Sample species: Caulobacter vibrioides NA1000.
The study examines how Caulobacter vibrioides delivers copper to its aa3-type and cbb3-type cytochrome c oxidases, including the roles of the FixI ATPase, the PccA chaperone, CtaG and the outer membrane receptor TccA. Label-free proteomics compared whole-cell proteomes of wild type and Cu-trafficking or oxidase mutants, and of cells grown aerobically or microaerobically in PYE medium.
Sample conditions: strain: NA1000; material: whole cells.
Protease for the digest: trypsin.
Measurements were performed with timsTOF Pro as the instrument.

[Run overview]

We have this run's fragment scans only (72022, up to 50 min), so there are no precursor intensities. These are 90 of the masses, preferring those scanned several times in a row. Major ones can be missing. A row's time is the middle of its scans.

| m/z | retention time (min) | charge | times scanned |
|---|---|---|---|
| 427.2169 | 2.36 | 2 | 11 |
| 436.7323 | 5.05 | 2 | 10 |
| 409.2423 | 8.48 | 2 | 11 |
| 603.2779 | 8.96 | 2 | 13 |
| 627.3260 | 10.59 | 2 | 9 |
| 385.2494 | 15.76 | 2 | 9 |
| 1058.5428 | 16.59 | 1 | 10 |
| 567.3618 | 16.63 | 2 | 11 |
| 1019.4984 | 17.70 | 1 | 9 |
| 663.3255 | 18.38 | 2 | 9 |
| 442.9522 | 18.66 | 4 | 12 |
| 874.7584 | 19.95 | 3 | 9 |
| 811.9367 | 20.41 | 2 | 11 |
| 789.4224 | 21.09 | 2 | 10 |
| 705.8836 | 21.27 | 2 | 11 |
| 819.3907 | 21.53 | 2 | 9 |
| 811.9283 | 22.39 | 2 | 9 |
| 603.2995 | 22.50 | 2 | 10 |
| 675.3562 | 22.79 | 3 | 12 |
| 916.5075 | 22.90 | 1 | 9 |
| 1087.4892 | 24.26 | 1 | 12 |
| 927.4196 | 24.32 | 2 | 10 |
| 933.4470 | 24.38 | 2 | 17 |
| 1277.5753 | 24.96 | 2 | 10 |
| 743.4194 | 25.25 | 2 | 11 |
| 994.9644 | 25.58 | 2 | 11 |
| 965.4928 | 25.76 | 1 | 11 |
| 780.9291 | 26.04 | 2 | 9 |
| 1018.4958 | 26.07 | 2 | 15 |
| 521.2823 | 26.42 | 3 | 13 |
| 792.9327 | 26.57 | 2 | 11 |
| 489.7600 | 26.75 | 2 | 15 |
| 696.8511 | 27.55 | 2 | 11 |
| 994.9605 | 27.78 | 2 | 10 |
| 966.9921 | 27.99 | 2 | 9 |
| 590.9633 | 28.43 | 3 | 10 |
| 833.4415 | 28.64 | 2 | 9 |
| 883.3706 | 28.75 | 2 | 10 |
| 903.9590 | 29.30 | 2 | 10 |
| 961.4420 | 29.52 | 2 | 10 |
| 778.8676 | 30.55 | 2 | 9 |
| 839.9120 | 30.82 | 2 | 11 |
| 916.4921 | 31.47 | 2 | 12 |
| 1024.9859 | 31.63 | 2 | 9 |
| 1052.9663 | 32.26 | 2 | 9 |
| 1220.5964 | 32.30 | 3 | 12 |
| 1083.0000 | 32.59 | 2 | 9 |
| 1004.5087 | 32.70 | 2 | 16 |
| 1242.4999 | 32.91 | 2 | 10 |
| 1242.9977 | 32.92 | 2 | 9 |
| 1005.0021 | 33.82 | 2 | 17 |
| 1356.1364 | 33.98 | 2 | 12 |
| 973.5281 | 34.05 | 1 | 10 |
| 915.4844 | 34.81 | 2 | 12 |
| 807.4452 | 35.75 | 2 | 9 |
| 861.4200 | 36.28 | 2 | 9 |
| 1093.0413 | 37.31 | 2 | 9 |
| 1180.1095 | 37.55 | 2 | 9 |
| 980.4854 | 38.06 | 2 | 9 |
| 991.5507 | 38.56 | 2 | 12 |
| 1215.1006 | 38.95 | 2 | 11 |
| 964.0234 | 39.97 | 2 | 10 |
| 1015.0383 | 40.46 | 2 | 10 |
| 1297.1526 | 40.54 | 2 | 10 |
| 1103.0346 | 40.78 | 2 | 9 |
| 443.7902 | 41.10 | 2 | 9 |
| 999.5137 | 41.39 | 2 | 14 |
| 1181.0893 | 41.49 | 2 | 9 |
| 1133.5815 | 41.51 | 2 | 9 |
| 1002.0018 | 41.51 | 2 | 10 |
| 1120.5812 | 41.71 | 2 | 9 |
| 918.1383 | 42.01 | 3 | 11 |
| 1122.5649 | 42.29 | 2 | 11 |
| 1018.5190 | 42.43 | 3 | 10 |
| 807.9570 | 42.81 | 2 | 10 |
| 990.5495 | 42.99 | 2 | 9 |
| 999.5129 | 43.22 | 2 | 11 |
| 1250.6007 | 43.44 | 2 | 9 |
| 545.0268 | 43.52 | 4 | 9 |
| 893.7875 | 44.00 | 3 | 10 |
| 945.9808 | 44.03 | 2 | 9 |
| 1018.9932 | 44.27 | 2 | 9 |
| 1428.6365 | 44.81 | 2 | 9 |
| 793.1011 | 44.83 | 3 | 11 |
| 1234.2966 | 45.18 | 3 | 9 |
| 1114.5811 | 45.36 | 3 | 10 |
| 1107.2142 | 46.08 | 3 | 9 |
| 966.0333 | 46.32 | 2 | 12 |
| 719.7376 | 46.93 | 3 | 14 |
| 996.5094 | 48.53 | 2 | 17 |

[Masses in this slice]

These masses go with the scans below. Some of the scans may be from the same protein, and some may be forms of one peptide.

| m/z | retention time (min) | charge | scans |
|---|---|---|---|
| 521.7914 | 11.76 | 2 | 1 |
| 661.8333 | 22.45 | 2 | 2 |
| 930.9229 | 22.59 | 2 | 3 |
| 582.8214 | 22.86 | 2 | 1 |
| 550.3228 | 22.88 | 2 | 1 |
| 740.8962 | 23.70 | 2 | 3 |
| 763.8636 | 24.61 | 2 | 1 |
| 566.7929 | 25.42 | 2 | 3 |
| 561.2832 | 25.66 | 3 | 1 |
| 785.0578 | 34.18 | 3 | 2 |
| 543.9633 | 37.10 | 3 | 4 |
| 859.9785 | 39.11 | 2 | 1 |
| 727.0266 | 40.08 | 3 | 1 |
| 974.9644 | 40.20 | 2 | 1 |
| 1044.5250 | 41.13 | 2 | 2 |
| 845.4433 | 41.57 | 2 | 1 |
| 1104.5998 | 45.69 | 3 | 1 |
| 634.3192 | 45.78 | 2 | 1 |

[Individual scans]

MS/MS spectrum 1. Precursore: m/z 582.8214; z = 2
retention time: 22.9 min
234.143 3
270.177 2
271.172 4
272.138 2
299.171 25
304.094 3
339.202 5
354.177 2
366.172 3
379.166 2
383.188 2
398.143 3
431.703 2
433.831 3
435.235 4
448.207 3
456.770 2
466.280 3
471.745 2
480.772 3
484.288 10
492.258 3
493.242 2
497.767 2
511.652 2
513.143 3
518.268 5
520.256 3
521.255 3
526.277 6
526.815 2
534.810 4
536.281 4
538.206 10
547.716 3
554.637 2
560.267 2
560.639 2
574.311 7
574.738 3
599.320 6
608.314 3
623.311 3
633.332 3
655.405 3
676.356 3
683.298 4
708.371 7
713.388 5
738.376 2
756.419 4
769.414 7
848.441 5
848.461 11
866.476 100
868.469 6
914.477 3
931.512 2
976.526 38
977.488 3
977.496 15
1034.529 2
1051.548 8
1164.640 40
Candidates:
#1 IGQPGLDHLSK: 99%
Protein: TonB-dependent outer membrane receptor (CCNA_02792, A0A0H3CBJ1)
Interpreted peaks: 234.143 -> y2, 484.288 -> y4, 599.320 -> y5, 769.414 -> y7, 866.476 -> y8, 497.767 -> y9++, 1051.548 -> y10, 526.277 -> y10++, 299.171 -> b3, 931.512 -> b9, 466.280 -> y4-H2O, 848.461 -> y8-H2O, 976.526 -> y9-H2O, 977.496 -> y9-NH3, 1034.529 -> y10-NH3, 435.235 -> b5-H2O, 914.477 -> b9-NH3, 271.172 -> a3, 574.311 -> prec-NH3++, 1164.640 -> prec, 383.188 -> internal PGLD, 633.332 -> internal PGLDHL

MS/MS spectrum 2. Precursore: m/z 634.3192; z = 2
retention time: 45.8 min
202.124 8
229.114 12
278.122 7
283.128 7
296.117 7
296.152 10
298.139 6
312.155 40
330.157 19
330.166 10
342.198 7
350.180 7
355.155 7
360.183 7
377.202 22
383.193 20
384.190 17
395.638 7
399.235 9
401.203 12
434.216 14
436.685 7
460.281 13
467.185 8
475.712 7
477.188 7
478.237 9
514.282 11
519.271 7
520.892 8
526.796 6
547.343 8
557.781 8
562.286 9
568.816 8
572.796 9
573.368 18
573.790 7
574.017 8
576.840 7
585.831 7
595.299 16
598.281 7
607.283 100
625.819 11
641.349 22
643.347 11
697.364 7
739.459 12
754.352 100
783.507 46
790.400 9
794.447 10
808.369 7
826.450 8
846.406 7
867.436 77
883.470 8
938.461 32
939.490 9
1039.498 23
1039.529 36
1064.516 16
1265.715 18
Candidates:
#1 DLTALFETMAR: 99%
Protein: YbjN domain-containing protein (CCNA_00867, A0A0H3C5S4)
Interpreted peaks: 377.202 -> y3, 478.237 -> y4, 607.283 -> y5, 754.352 -> y6, 867.436 -> y7, 434.216 -> y7++, 938.461 -> y8, 1039.529 -> y9, 330.166 -> b3, 401.203 -> b4, 514.282 -> b5, 790.400 -> b7, 312.155 -> b3-H2O, 383.193 -> b4-H2O, 643.347 -> b6-H2O, 625.819 -> prec-NH3++

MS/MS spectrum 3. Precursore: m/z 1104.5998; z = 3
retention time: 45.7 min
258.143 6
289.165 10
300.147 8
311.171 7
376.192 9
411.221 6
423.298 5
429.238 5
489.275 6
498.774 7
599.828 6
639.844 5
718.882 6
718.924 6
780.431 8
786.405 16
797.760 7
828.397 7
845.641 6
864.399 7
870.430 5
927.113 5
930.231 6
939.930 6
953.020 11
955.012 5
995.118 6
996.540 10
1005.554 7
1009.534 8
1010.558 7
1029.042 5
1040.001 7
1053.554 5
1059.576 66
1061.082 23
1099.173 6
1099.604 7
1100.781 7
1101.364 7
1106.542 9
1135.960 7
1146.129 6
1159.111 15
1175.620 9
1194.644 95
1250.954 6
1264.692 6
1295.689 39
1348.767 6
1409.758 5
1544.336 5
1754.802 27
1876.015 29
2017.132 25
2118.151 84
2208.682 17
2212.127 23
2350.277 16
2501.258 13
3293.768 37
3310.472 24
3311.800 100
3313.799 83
Candidates:
#1 KPAPLVLMVEQETPALEGLTPTPLPAEISNR: 90%
Protein: SURF1-like protein (surF1, A0A0H3CD96)
Interpreted peaks: 289.165 -> y2, 376.192 -> y3, 489.275 -> y4, 786.405 -> y7, 996.540 -> y9, 498.774 -> y9++, 1194.644 -> y11, 1295.689 -> y12, 1876.015 -> y18, 1053.554 -> y20++, 718.882 -> b13++, 2118.151 -> b20, 1059.576 -> b20++, 639.844 -> y12-NH3++, 1099.604 -> b21-NH3++, 411.221 -> internal PALE, 423.298 -> internal PLVL

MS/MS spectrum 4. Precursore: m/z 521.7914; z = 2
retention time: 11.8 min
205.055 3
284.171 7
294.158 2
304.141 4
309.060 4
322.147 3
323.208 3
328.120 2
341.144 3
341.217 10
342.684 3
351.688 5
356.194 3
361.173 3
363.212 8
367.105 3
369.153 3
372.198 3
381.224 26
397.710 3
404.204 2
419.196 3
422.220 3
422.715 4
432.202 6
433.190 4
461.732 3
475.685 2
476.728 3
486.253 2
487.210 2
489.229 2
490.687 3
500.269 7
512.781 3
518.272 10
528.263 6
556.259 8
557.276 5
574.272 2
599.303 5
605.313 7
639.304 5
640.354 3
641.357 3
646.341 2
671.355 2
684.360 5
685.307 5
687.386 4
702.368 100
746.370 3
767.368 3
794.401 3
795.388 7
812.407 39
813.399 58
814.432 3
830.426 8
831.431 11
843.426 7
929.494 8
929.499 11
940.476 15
Candidates:
#1 IVQPSHPHK: 99%
Protein: IclR family HTH transcriptional regulator (CCNA_01888, A0A0H3C8F4)
Interpreted peaks: 284.171 -> y2, 381.224 -> y3, 605.313 -> y5, 702.368 -> y6, 351.688 -> y6++, 830.426 -> y7, 929.494 -> y8, 341.217 -> b3, 363.212 -> y3-H2O, 500.269 -> y4-H2O, 294.158 -> y5-H2O++, 684.360 -> y6-H2O, 342.684 -> y6-H2O++, 813.399 -> y7-NH3, 323.208 -> b3-H2O, 556.259 -> internal PSHPH

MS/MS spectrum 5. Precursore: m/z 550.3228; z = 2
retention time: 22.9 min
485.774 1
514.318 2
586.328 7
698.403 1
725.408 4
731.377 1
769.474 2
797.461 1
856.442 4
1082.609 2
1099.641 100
Candidates:
#1 LLMRPSVQR: 90%
Protein: Melibiose carrier protein (CCNA_01822, A0A0H3C8W4)
Interpreted peaks: 586.328 -> y5, 514.318 -> b4, 698.403 -> b6, 797.461 -> b7, 725.408 -> y6-NH3, 856.442 -> y7-NH3, 769.474 -> a7, 1099.641 -> prec

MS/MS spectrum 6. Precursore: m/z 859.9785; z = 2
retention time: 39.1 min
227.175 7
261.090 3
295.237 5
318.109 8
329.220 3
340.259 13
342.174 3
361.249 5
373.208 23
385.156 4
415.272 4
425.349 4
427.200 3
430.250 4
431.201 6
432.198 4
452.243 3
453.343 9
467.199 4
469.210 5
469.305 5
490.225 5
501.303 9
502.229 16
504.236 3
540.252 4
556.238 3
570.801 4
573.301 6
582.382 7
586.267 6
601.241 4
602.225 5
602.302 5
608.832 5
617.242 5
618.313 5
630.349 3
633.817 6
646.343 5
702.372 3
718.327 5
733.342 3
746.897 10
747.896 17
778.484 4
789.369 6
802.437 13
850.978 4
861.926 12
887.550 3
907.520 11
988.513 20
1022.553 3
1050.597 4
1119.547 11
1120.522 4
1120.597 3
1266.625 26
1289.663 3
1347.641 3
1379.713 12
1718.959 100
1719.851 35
Candidates:
#1 LILIEDDEKFAATLK: 99%
Protein: Two-component response regulator protein (CCNA_01845, A0A0H3C8Y0)
Interpreted peaks: 361.249 -> y3, 778.484 -> y7, 907.520 -> y8, 1022.553 -> y9, 1266.625 -> y11, 633.817 -> y11++, 1379.713 -> y12, 746.897 -> y13++, 227.175 -> b2, 340.259 -> b3, 453.343 -> b4, 582.382 -> b5, 608.832 -> b10++, 425.349 -> a4, 850.978 -> prec-H2O++, 1718.959 -> prec, 469.305 -> internal ILIE
Probably co-isolated: GEMLAVMGELGMKPEK [z=2] - 373.208 -> y3, 501.303 -> y4, 789.369 -> b8, 988.513 -> y9, 1289.663 -> y12, 1347.641 -> b13

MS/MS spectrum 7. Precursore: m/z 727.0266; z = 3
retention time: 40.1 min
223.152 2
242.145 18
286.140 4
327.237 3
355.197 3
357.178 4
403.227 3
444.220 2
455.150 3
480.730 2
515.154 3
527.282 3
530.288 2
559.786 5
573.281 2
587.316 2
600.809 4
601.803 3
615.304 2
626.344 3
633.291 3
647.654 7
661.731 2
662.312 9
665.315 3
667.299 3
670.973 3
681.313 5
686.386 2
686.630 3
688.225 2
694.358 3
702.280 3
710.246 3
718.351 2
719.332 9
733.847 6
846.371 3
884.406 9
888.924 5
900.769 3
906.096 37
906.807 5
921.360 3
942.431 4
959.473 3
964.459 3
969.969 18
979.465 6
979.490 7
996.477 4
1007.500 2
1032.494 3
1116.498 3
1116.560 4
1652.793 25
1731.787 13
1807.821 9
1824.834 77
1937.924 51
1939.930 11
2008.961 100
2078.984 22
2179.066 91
Candidates:
#1 VAALGDWVNHHLFGSGDLDR: 99%
Protein: IclR family HTH transcriptional regulator (CCNA_01888, A0A0H3C8F4)
Interpreted peaks: 403.227 -> y3, 662.312 -> y6, 719.332 -> y7, 979.490 -> y9, 1116.560 -> y10, 733.847 -> y13++, 1652.793 -> y14, 884.406 -> y15++, 1824.834 -> y16, 1937.924 -> y17, 2008.961 -> y18, 527.282 -> b6, 600.809 -> b11++, 888.924 -> b17++, 1807.821 -> y16-NH3, 996.477 -> y18-NH3++, 2179.066 -> prec, 286.140 -> internal LGD, 357.178 -> internal ALGD

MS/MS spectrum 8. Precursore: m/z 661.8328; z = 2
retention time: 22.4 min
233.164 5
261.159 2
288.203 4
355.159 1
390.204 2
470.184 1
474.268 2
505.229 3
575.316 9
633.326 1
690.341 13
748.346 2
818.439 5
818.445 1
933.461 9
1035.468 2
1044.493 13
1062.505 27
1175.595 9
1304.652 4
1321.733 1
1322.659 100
Candidates:
#1 FIEDKDTGELR: 99%
Protein: Large ribosomal subunit protein bL32 (rpmF, B8GW65)
Interpreted peaks: 288.203 -> y2, 474.268 -> y4, 575.316 -> y5, 690.341 -> y6, 818.439 -> y7, 933.461 -> y8, 1062.505 -> y9, 1175.595 -> y10, 261.159 -> b2, 390.204 -> b3, 505.229 -> b4, 633.326 -> b5, 748.346 -> b6, 1035.468 -> b9, 1044.493 -> y9-H2O, 233.164 -> a2, 1322.659 -> prec

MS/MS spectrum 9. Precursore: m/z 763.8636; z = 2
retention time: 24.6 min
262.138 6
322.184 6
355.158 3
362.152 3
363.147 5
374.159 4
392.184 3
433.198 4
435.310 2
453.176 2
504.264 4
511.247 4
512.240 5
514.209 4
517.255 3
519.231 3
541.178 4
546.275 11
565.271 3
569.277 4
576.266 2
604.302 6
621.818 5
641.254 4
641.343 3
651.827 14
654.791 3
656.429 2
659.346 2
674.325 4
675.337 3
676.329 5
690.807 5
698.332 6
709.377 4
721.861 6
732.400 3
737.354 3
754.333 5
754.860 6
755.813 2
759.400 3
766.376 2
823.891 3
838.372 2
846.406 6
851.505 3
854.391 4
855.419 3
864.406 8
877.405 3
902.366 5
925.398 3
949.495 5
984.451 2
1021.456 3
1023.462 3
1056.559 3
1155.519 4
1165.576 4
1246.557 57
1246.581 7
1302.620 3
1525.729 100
Candidates:
#1 SHHALGAN[Deamidated]SFIEDK: 90%
Protein: Large ribosomal subunit protein bL32 (rpmF, B8GW65)
Interpreted peaks: 262.138 -> y2, 504.264 -> y4, 1165.576 -> y11, 1302.620 -> y12, 651.827 -> y12++, 362.152 -> b3, 433.198 -> b4, 546.275 -> b5, 674.325 -> b7, 1023.462 -> b10, 512.240 -> b10++, 690.807 -> b13++, 374.159 -> y3-NH3, 754.860 -> prec-H2O++

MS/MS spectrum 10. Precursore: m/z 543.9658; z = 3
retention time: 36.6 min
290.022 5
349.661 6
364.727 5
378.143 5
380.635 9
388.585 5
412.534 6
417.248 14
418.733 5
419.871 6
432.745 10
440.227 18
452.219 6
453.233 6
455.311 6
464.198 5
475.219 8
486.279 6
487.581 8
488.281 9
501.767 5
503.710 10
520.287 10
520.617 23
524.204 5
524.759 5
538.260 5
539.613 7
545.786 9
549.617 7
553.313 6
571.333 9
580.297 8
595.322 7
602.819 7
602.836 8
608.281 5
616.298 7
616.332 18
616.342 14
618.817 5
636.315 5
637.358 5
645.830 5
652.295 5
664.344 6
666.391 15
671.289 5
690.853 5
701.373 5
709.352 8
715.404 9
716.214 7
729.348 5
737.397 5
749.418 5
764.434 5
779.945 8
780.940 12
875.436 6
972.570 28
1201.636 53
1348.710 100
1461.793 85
Candidates:
#1 APIFGGDFVRPGLQR: 90%
Protein: TonB-dependent outer membrane receptor (CCNA_02792, A0A0H3CBJ1)
Interpreted peaks: 972.570 -> y8, 1201.636 -> y11, 1348.710 -> y12, 1461.793 -> y13, 520.287 -> y14+++, 553.313 -> y5-NH3

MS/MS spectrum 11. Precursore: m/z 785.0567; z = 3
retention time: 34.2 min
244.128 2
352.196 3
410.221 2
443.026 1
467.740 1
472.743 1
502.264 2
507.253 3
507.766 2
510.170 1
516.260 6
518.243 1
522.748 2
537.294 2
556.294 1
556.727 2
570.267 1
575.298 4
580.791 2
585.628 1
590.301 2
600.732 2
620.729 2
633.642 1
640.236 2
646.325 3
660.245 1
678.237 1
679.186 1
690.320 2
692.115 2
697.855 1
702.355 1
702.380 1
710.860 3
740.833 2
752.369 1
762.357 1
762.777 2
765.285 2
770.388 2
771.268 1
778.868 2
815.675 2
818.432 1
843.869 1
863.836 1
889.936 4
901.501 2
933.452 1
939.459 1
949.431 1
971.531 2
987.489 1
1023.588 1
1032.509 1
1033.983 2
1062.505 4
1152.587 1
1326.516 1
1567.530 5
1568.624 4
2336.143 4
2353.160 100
Relative to scan 8, this peptide measures about 1030.50 Da heavier. The peaks in common include that scan's y7, y8 and y9.
Candidates:
#1 RSHHALGANSFIEDKDTGELR: 90%
Protein: Large ribosomal subunit protein bL32 (rpmF, B8GW65)
Interpreted peaks: 818.432 -> y7, 933.452 -> y8, 1062.505 -> y9, 762.357 -> y13++, 702.380 -> b6, 472.743 -> b9++, 516.260 -> b10++, 646.325 -> b12++, 710.860 -> b13++, 889.936 -> b16++, 522.748 -> y9-H2O++, 507.253 -> b10-H2O++, 580.791 -> b11-H2O++, 702.355 -> b13-NH3++, 2353.160 -> prec

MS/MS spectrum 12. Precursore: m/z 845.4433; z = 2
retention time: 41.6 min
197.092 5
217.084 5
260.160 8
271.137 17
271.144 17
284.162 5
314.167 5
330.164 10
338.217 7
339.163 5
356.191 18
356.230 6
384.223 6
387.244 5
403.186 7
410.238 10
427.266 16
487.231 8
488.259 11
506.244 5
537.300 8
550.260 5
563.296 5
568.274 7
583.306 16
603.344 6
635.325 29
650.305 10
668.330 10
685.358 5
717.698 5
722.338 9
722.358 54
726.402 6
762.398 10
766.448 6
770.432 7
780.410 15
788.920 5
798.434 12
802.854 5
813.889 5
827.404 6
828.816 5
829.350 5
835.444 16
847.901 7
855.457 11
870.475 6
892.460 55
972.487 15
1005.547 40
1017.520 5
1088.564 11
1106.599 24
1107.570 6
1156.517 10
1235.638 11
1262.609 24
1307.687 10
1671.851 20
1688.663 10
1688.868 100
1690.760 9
Candidates:
#1 VNGLAETLGLSFGGQAR: 90%
Protein: TonB-dependent outer membrane receptor (CCNA_02792, A0A0H3CBJ1)
Interpreted peaks: 488.259 -> y5, 635.325 -> y6, 722.358 -> y7, 835.444 -> y8, 892.460 -> y9, 1005.547 -> y10, 1106.599 -> y11, 1235.638 -> y12, 271.137 -> b3, 384.223 -> b4, 685.358 -> b7, 798.434 -> b8, 855.457 -> b9, 197.092 -> b2-NH3, 668.330 -> b7-NH3, 356.230 -> a4, 356.191 -> internal NGLA

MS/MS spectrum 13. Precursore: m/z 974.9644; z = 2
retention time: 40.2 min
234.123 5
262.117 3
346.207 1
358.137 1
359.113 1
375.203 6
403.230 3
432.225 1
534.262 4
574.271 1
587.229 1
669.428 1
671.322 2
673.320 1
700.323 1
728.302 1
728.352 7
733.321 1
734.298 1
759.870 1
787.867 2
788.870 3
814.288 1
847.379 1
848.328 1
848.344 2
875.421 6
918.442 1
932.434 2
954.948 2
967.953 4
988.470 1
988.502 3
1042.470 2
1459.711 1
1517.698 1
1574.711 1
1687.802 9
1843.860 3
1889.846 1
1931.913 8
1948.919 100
Candidates:
#1 NFIGGEDDLLFGHMGAAGK: 99%
Protein: Holdfast glycosyl transferase family 2 protein HfsL (hfsL, A0A0H3C8V6)
Interpreted peaks: 346.207 -> y4, 403.230 -> y5, 534.262 -> y6, 671.322 -> y7, 728.352 -> y8, 875.421 -> y9, 988.502 -> y10, 1517.698 -> y15, 1574.711 -> y16, 787.867 -> y16++, 1687.802 -> y17, 262.117 -> b2, 375.203 -> b3, 432.225 -> b4, 733.321 -> b7, 848.344 -> b8, 234.123 -> a2, 1948.919 -> prec

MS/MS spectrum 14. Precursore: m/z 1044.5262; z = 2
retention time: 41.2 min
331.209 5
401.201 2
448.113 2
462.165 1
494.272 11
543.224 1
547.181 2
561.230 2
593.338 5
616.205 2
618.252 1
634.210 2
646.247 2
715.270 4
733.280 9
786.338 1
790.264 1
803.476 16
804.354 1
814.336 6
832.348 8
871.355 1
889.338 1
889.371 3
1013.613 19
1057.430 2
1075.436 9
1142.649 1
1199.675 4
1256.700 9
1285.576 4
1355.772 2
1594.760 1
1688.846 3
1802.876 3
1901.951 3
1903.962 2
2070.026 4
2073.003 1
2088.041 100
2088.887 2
Candidates:
#1 VSVDC[Carbamidomethyl]GDVGGEPLPLVYGVR: 99%
Protein: SURF1-like protein (surF1, A0A0H3CD96)
Interpreted peaks: 331.209 -> y3, 494.272 -> y4, 593.338 -> y5, 803.476 -> y7, 1013.613 -> y9, 1142.649 -> y10, 1199.675 -> y11, 1256.700 -> y12, 1355.772 -> y13, 1802.876 -> y17, 1901.951 -> y18, 401.201 -> b4, 561.230 -> b5, 618.252 -> b6, 733.280 -> b7, 832.348 -> b8, 889.371 -> b9, 1075.436 -> b11, 1285.576 -> b13, 1594.760 -> b16, 543.224 -> b5-H2O, 715.270 -> b7-H2O, 814.336 -> b8-H2O, 871.355 -> b9-H2O, 1057.430 -> b11-H2O, 804.354 -> a8, 2088.041 -> prec, 448.113 -> internal DC[Carbamidomethyl]GD, 462.165 -> internal SVDC[Carbamidomethyl]

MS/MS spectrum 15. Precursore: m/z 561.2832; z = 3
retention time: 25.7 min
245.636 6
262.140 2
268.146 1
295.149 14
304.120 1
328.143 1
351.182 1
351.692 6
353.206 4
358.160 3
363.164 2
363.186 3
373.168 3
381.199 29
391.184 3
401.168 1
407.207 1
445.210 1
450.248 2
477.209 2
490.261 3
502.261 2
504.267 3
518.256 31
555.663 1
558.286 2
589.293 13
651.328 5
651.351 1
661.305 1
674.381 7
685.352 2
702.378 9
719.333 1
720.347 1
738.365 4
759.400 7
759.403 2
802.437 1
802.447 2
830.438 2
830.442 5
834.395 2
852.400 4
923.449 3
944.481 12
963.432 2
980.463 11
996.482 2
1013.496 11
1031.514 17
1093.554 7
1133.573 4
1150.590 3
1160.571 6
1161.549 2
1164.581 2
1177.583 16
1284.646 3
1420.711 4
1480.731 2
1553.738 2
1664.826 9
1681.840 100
Candidates:
#1 RSHHALGANSFIEDK: 99%
Protein: Large ribosomal subunit protein bL32 (rpmF, B8GW65)
Interpreted peaks: 262.140 -> y2, 391.184 -> y3, 504.267 -> y4, 651.328 -> y5, 738.365 -> y6, 852.400 -> y7, 923.449 -> y8, 980.463 -> y9, 1093.554 -> y10, 1164.581 -> y11, 381.199 -> b3, 518.256 -> b4, 589.293 -> b5, 295.149 -> b5++, 702.378 -> b6, 351.692 -> b6++, 759.400 -> b7, 830.438 -> b8, 944.481 -> b9, 1031.514 -> b10, 1420.711 -> b13, 373.168 -> y3-H2O, 720.347 -> y6-H2O, 834.395 -> y7-H2O, 963.432 -> y9-NH3, 363.186 -> b3-H2O, 685.352 -> b6-NH3, 407.207 -> b8-NH3++, 1013.496 -> b10-H2O, 1160.571 -> b11-H2O, 1161.549 -> b11-NH3, 353.206 -> a3, 490.261 -> a4, 674.381 -> a6, 802.447 -> a8, 1681.840 -> prec, 358.160 -> internal IED

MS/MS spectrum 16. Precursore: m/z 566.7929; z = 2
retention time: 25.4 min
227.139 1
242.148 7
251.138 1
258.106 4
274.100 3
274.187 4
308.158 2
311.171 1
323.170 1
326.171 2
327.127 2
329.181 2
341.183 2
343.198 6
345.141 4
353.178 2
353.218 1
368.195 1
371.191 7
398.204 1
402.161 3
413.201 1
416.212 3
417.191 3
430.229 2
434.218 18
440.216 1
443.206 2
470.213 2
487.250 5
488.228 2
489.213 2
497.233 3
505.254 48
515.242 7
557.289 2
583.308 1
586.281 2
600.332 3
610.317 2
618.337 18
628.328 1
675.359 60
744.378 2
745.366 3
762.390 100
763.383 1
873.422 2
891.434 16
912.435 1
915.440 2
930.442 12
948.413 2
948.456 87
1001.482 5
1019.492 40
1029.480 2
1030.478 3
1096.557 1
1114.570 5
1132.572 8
Candidates:
#1 LAGESGLAC[Carbamidomethyl]VR: 99%
Protein: Two-component response regulator protein (CCNA_01845, A0A0H3C8Y0)
Interpreted peaks: 274.187 -> y2, 434.218 -> y3, 505.254 -> y4, 618.337 -> y5, 675.359 -> y6, 762.390 -> y7, 891.434 -> y8, 948.456 -> y9, 1019.492 -> y10, 242.148 -> b3, 371.191 -> b4, 515.242 -> b6, 628.328 -> b7, 417.191 -> y3-NH3, 488.228 -> y4-NH3, 744.378 -> y7-H2O, 745.366 -> y7-NH3, 873.422 -> y8-H2O, 930.442 -> y9-H2O, 1001.482 -> y10-H2O, 353.178 -> b4-H2O, 440.216 -> b5-H2O, 497.233 -> b6-H2O, 610.317 -> b7-H2O, 343.198 -> a4, 487.250 -> a6, 600.332 -> a7, 1132.572 -> prec, 258.106 -> internal AGE, 329.181 -> internal SGLA, 345.141 -> internal AGES

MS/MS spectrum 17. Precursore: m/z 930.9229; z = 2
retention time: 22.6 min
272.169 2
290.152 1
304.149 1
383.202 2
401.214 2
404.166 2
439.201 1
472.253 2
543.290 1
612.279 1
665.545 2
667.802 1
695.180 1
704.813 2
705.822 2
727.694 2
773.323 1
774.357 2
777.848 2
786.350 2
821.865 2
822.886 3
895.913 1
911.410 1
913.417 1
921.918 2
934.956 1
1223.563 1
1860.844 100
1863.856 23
Candidates:
#1 AFAYGQGPSAHC[Carbamidomethyl]AAAEPR: 99%
Protein: Holdfast glycosyl transferase family 2 protein HfsL (hfsL, A0A0H3C8V6)
Interpreted peaks: 272.169 -> y2, 401.214 -> y3, 472.253 -> y4, 543.290 -> y5, 774.357 -> y7, 911.410 -> y8, 1223.563 -> y12, 612.279 -> y12++, 704.813 -> y14++, 786.350 -> y15++, 821.865 -> y16++, 290.152 -> b3, 383.202 -> y3-H2O, 667.802 -> y13-NH3++, 777.848 -> y15-NH3++, 921.918 -> prec-H2O++, 1860.844 -> prec

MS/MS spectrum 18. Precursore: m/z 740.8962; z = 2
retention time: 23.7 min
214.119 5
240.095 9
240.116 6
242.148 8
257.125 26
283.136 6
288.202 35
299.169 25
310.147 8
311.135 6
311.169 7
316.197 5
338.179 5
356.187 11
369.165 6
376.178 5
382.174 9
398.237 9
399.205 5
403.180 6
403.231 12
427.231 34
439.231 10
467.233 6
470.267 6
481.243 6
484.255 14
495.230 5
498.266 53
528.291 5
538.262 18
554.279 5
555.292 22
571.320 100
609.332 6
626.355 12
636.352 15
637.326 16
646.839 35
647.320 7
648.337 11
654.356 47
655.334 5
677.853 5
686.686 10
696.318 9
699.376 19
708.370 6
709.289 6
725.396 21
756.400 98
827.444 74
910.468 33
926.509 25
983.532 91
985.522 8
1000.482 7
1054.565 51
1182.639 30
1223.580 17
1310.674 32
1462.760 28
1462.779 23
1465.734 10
Candidates:
#1 AVQQAGVAGQPADLR: 99%
Protein: TonB-dependent outer membrane receptor (CCNA_02792, A0A0H3CBJ1)
Interpreted peaks: 288.202 -> y2, 403.231 -> y3, 571.320 -> y5, 699.376 -> y6, 756.400 -> y7, 827.444 -> y8, 926.509 -> y9, 983.532 -> y10, 1054.565 -> y11, 1182.639 -> y12, 1310.674 -> y13, 299.169 -> b3, 427.231 -> b4, 498.266 -> b5, 555.292 -> b6, 654.356 -> b7, 725.396 -> b8, 910.468 -> b10, 646.839 -> y13-H2O++, 647.320 -> y13-NH3++, 481.243 -> b5-NH3, 538.262 -> b6-NH3, 636.352 -> b7-H2O, 637.326 -> b7-NH3, 708.370 -> b8-NH3, 257.125 -> internal QQ

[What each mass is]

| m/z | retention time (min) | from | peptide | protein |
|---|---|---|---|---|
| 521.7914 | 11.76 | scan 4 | IVQPSHPHK | IclR family HTH transcriptional regulator (A0A0H3C8F4) |
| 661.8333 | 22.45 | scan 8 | FIEDKDTGELR | rpmF |
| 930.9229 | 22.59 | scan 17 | AFAYGQGPSAHC[Carbamidomethyl]AAAEPR | hfsL |
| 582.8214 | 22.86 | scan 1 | IGQPGLDHLSK | TonB-dependent outer membrane receptor (A0A0H3CBJ1) |
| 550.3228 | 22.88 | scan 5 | LLMRPSVQR | Melibiose carrier protein (A0A0H3C8W4) |
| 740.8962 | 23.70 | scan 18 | AVQQAGVAGQPADLR | TonB-dependent outer membrane receptor (A0A0H3CBJ1) |
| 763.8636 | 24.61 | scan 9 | SHHALGAN[Deamidated]SFIEDK | rpmF |
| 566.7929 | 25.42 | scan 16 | LAGESGLAC[Carbamidomethyl]VR | Two-component response regulator protein (A0A0H3C8Y0) |
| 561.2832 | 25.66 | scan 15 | RSHHALGANSFIEDK | rpmF |
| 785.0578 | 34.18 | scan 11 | RSHHALGANSFIEDKDTGELR | rpmF |
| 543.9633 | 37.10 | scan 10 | APIFGGDFVRPGLQR | TonB-dependent outer membrane receptor (A0A0H3CBJ1) |
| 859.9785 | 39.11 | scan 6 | LILIEDDEKFAATLK | Two-component response regulator protein (A0A0H3C8Y0) |
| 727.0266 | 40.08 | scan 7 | VAALGDWVNHHLFGSGDLDR | IclR family HTH transcriptional regulator (A0A0H3C8F4) |
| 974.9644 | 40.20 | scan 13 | NFIGGEDDLLFGHMGAAGK | hfsL |
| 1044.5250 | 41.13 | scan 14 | VSVDC[Carbamidomethyl]GDVGGEPLPLVYGVR | surF1 |
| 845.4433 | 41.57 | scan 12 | VNGLAETLGLSFGGQAR | TonB-dependent outer membrane receptor (A0A0H3CBJ1) |
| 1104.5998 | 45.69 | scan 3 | KPAPLVLMVEQETPALEGLTPTPLPAEISNR | surF1 |
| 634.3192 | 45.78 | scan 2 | DLTALFETMAR | YbjN domain-containing protein (A0A0H3C5S4) |

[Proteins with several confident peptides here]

- Scans 1, 10, 12 and 18: 4 peptides of TonB-dependent outer membrane receptor (CCNA_02792, A0A0H3CBJ1). These scans cover residues 506-522, 672-686, 803-813 and 915-929 of its 1028 residues.
- Scans 3 and 14: 2 peptides of SURF1-like protein (surF1, A0A0H3CD96). These scans cover residues 76-95 and 169-199 of its 228 residues.
- Scans 4 and 7: 2 peptides of IclR family HTH transcriptional regulator (CCNA_01888, A0A0H3C8F4). These scans cover residues 70-89 and 117-125 of its 257 residues.
- Scans 6 and 16: 2 peptides of Two-component response regulator protein (CCNA_01845, A0A0H3C8Y0). These scans cover residues 7-21 and 58-68 of its 177 residues.
- Scans 8, 9, 11 and 15: 4 peptides of Large ribosomal subunit protein bL32 (rpmF, B8GW65). These scans cover residues 17-37 of its 60 residues.
- Scans 13 and 17: 2 peptides of Holdfast glycosyl transferase family 2 protein HfsL (hfsL, A0A0H3C8V6). These scans cover residues 180-198 and 226-243 of its 306 residues.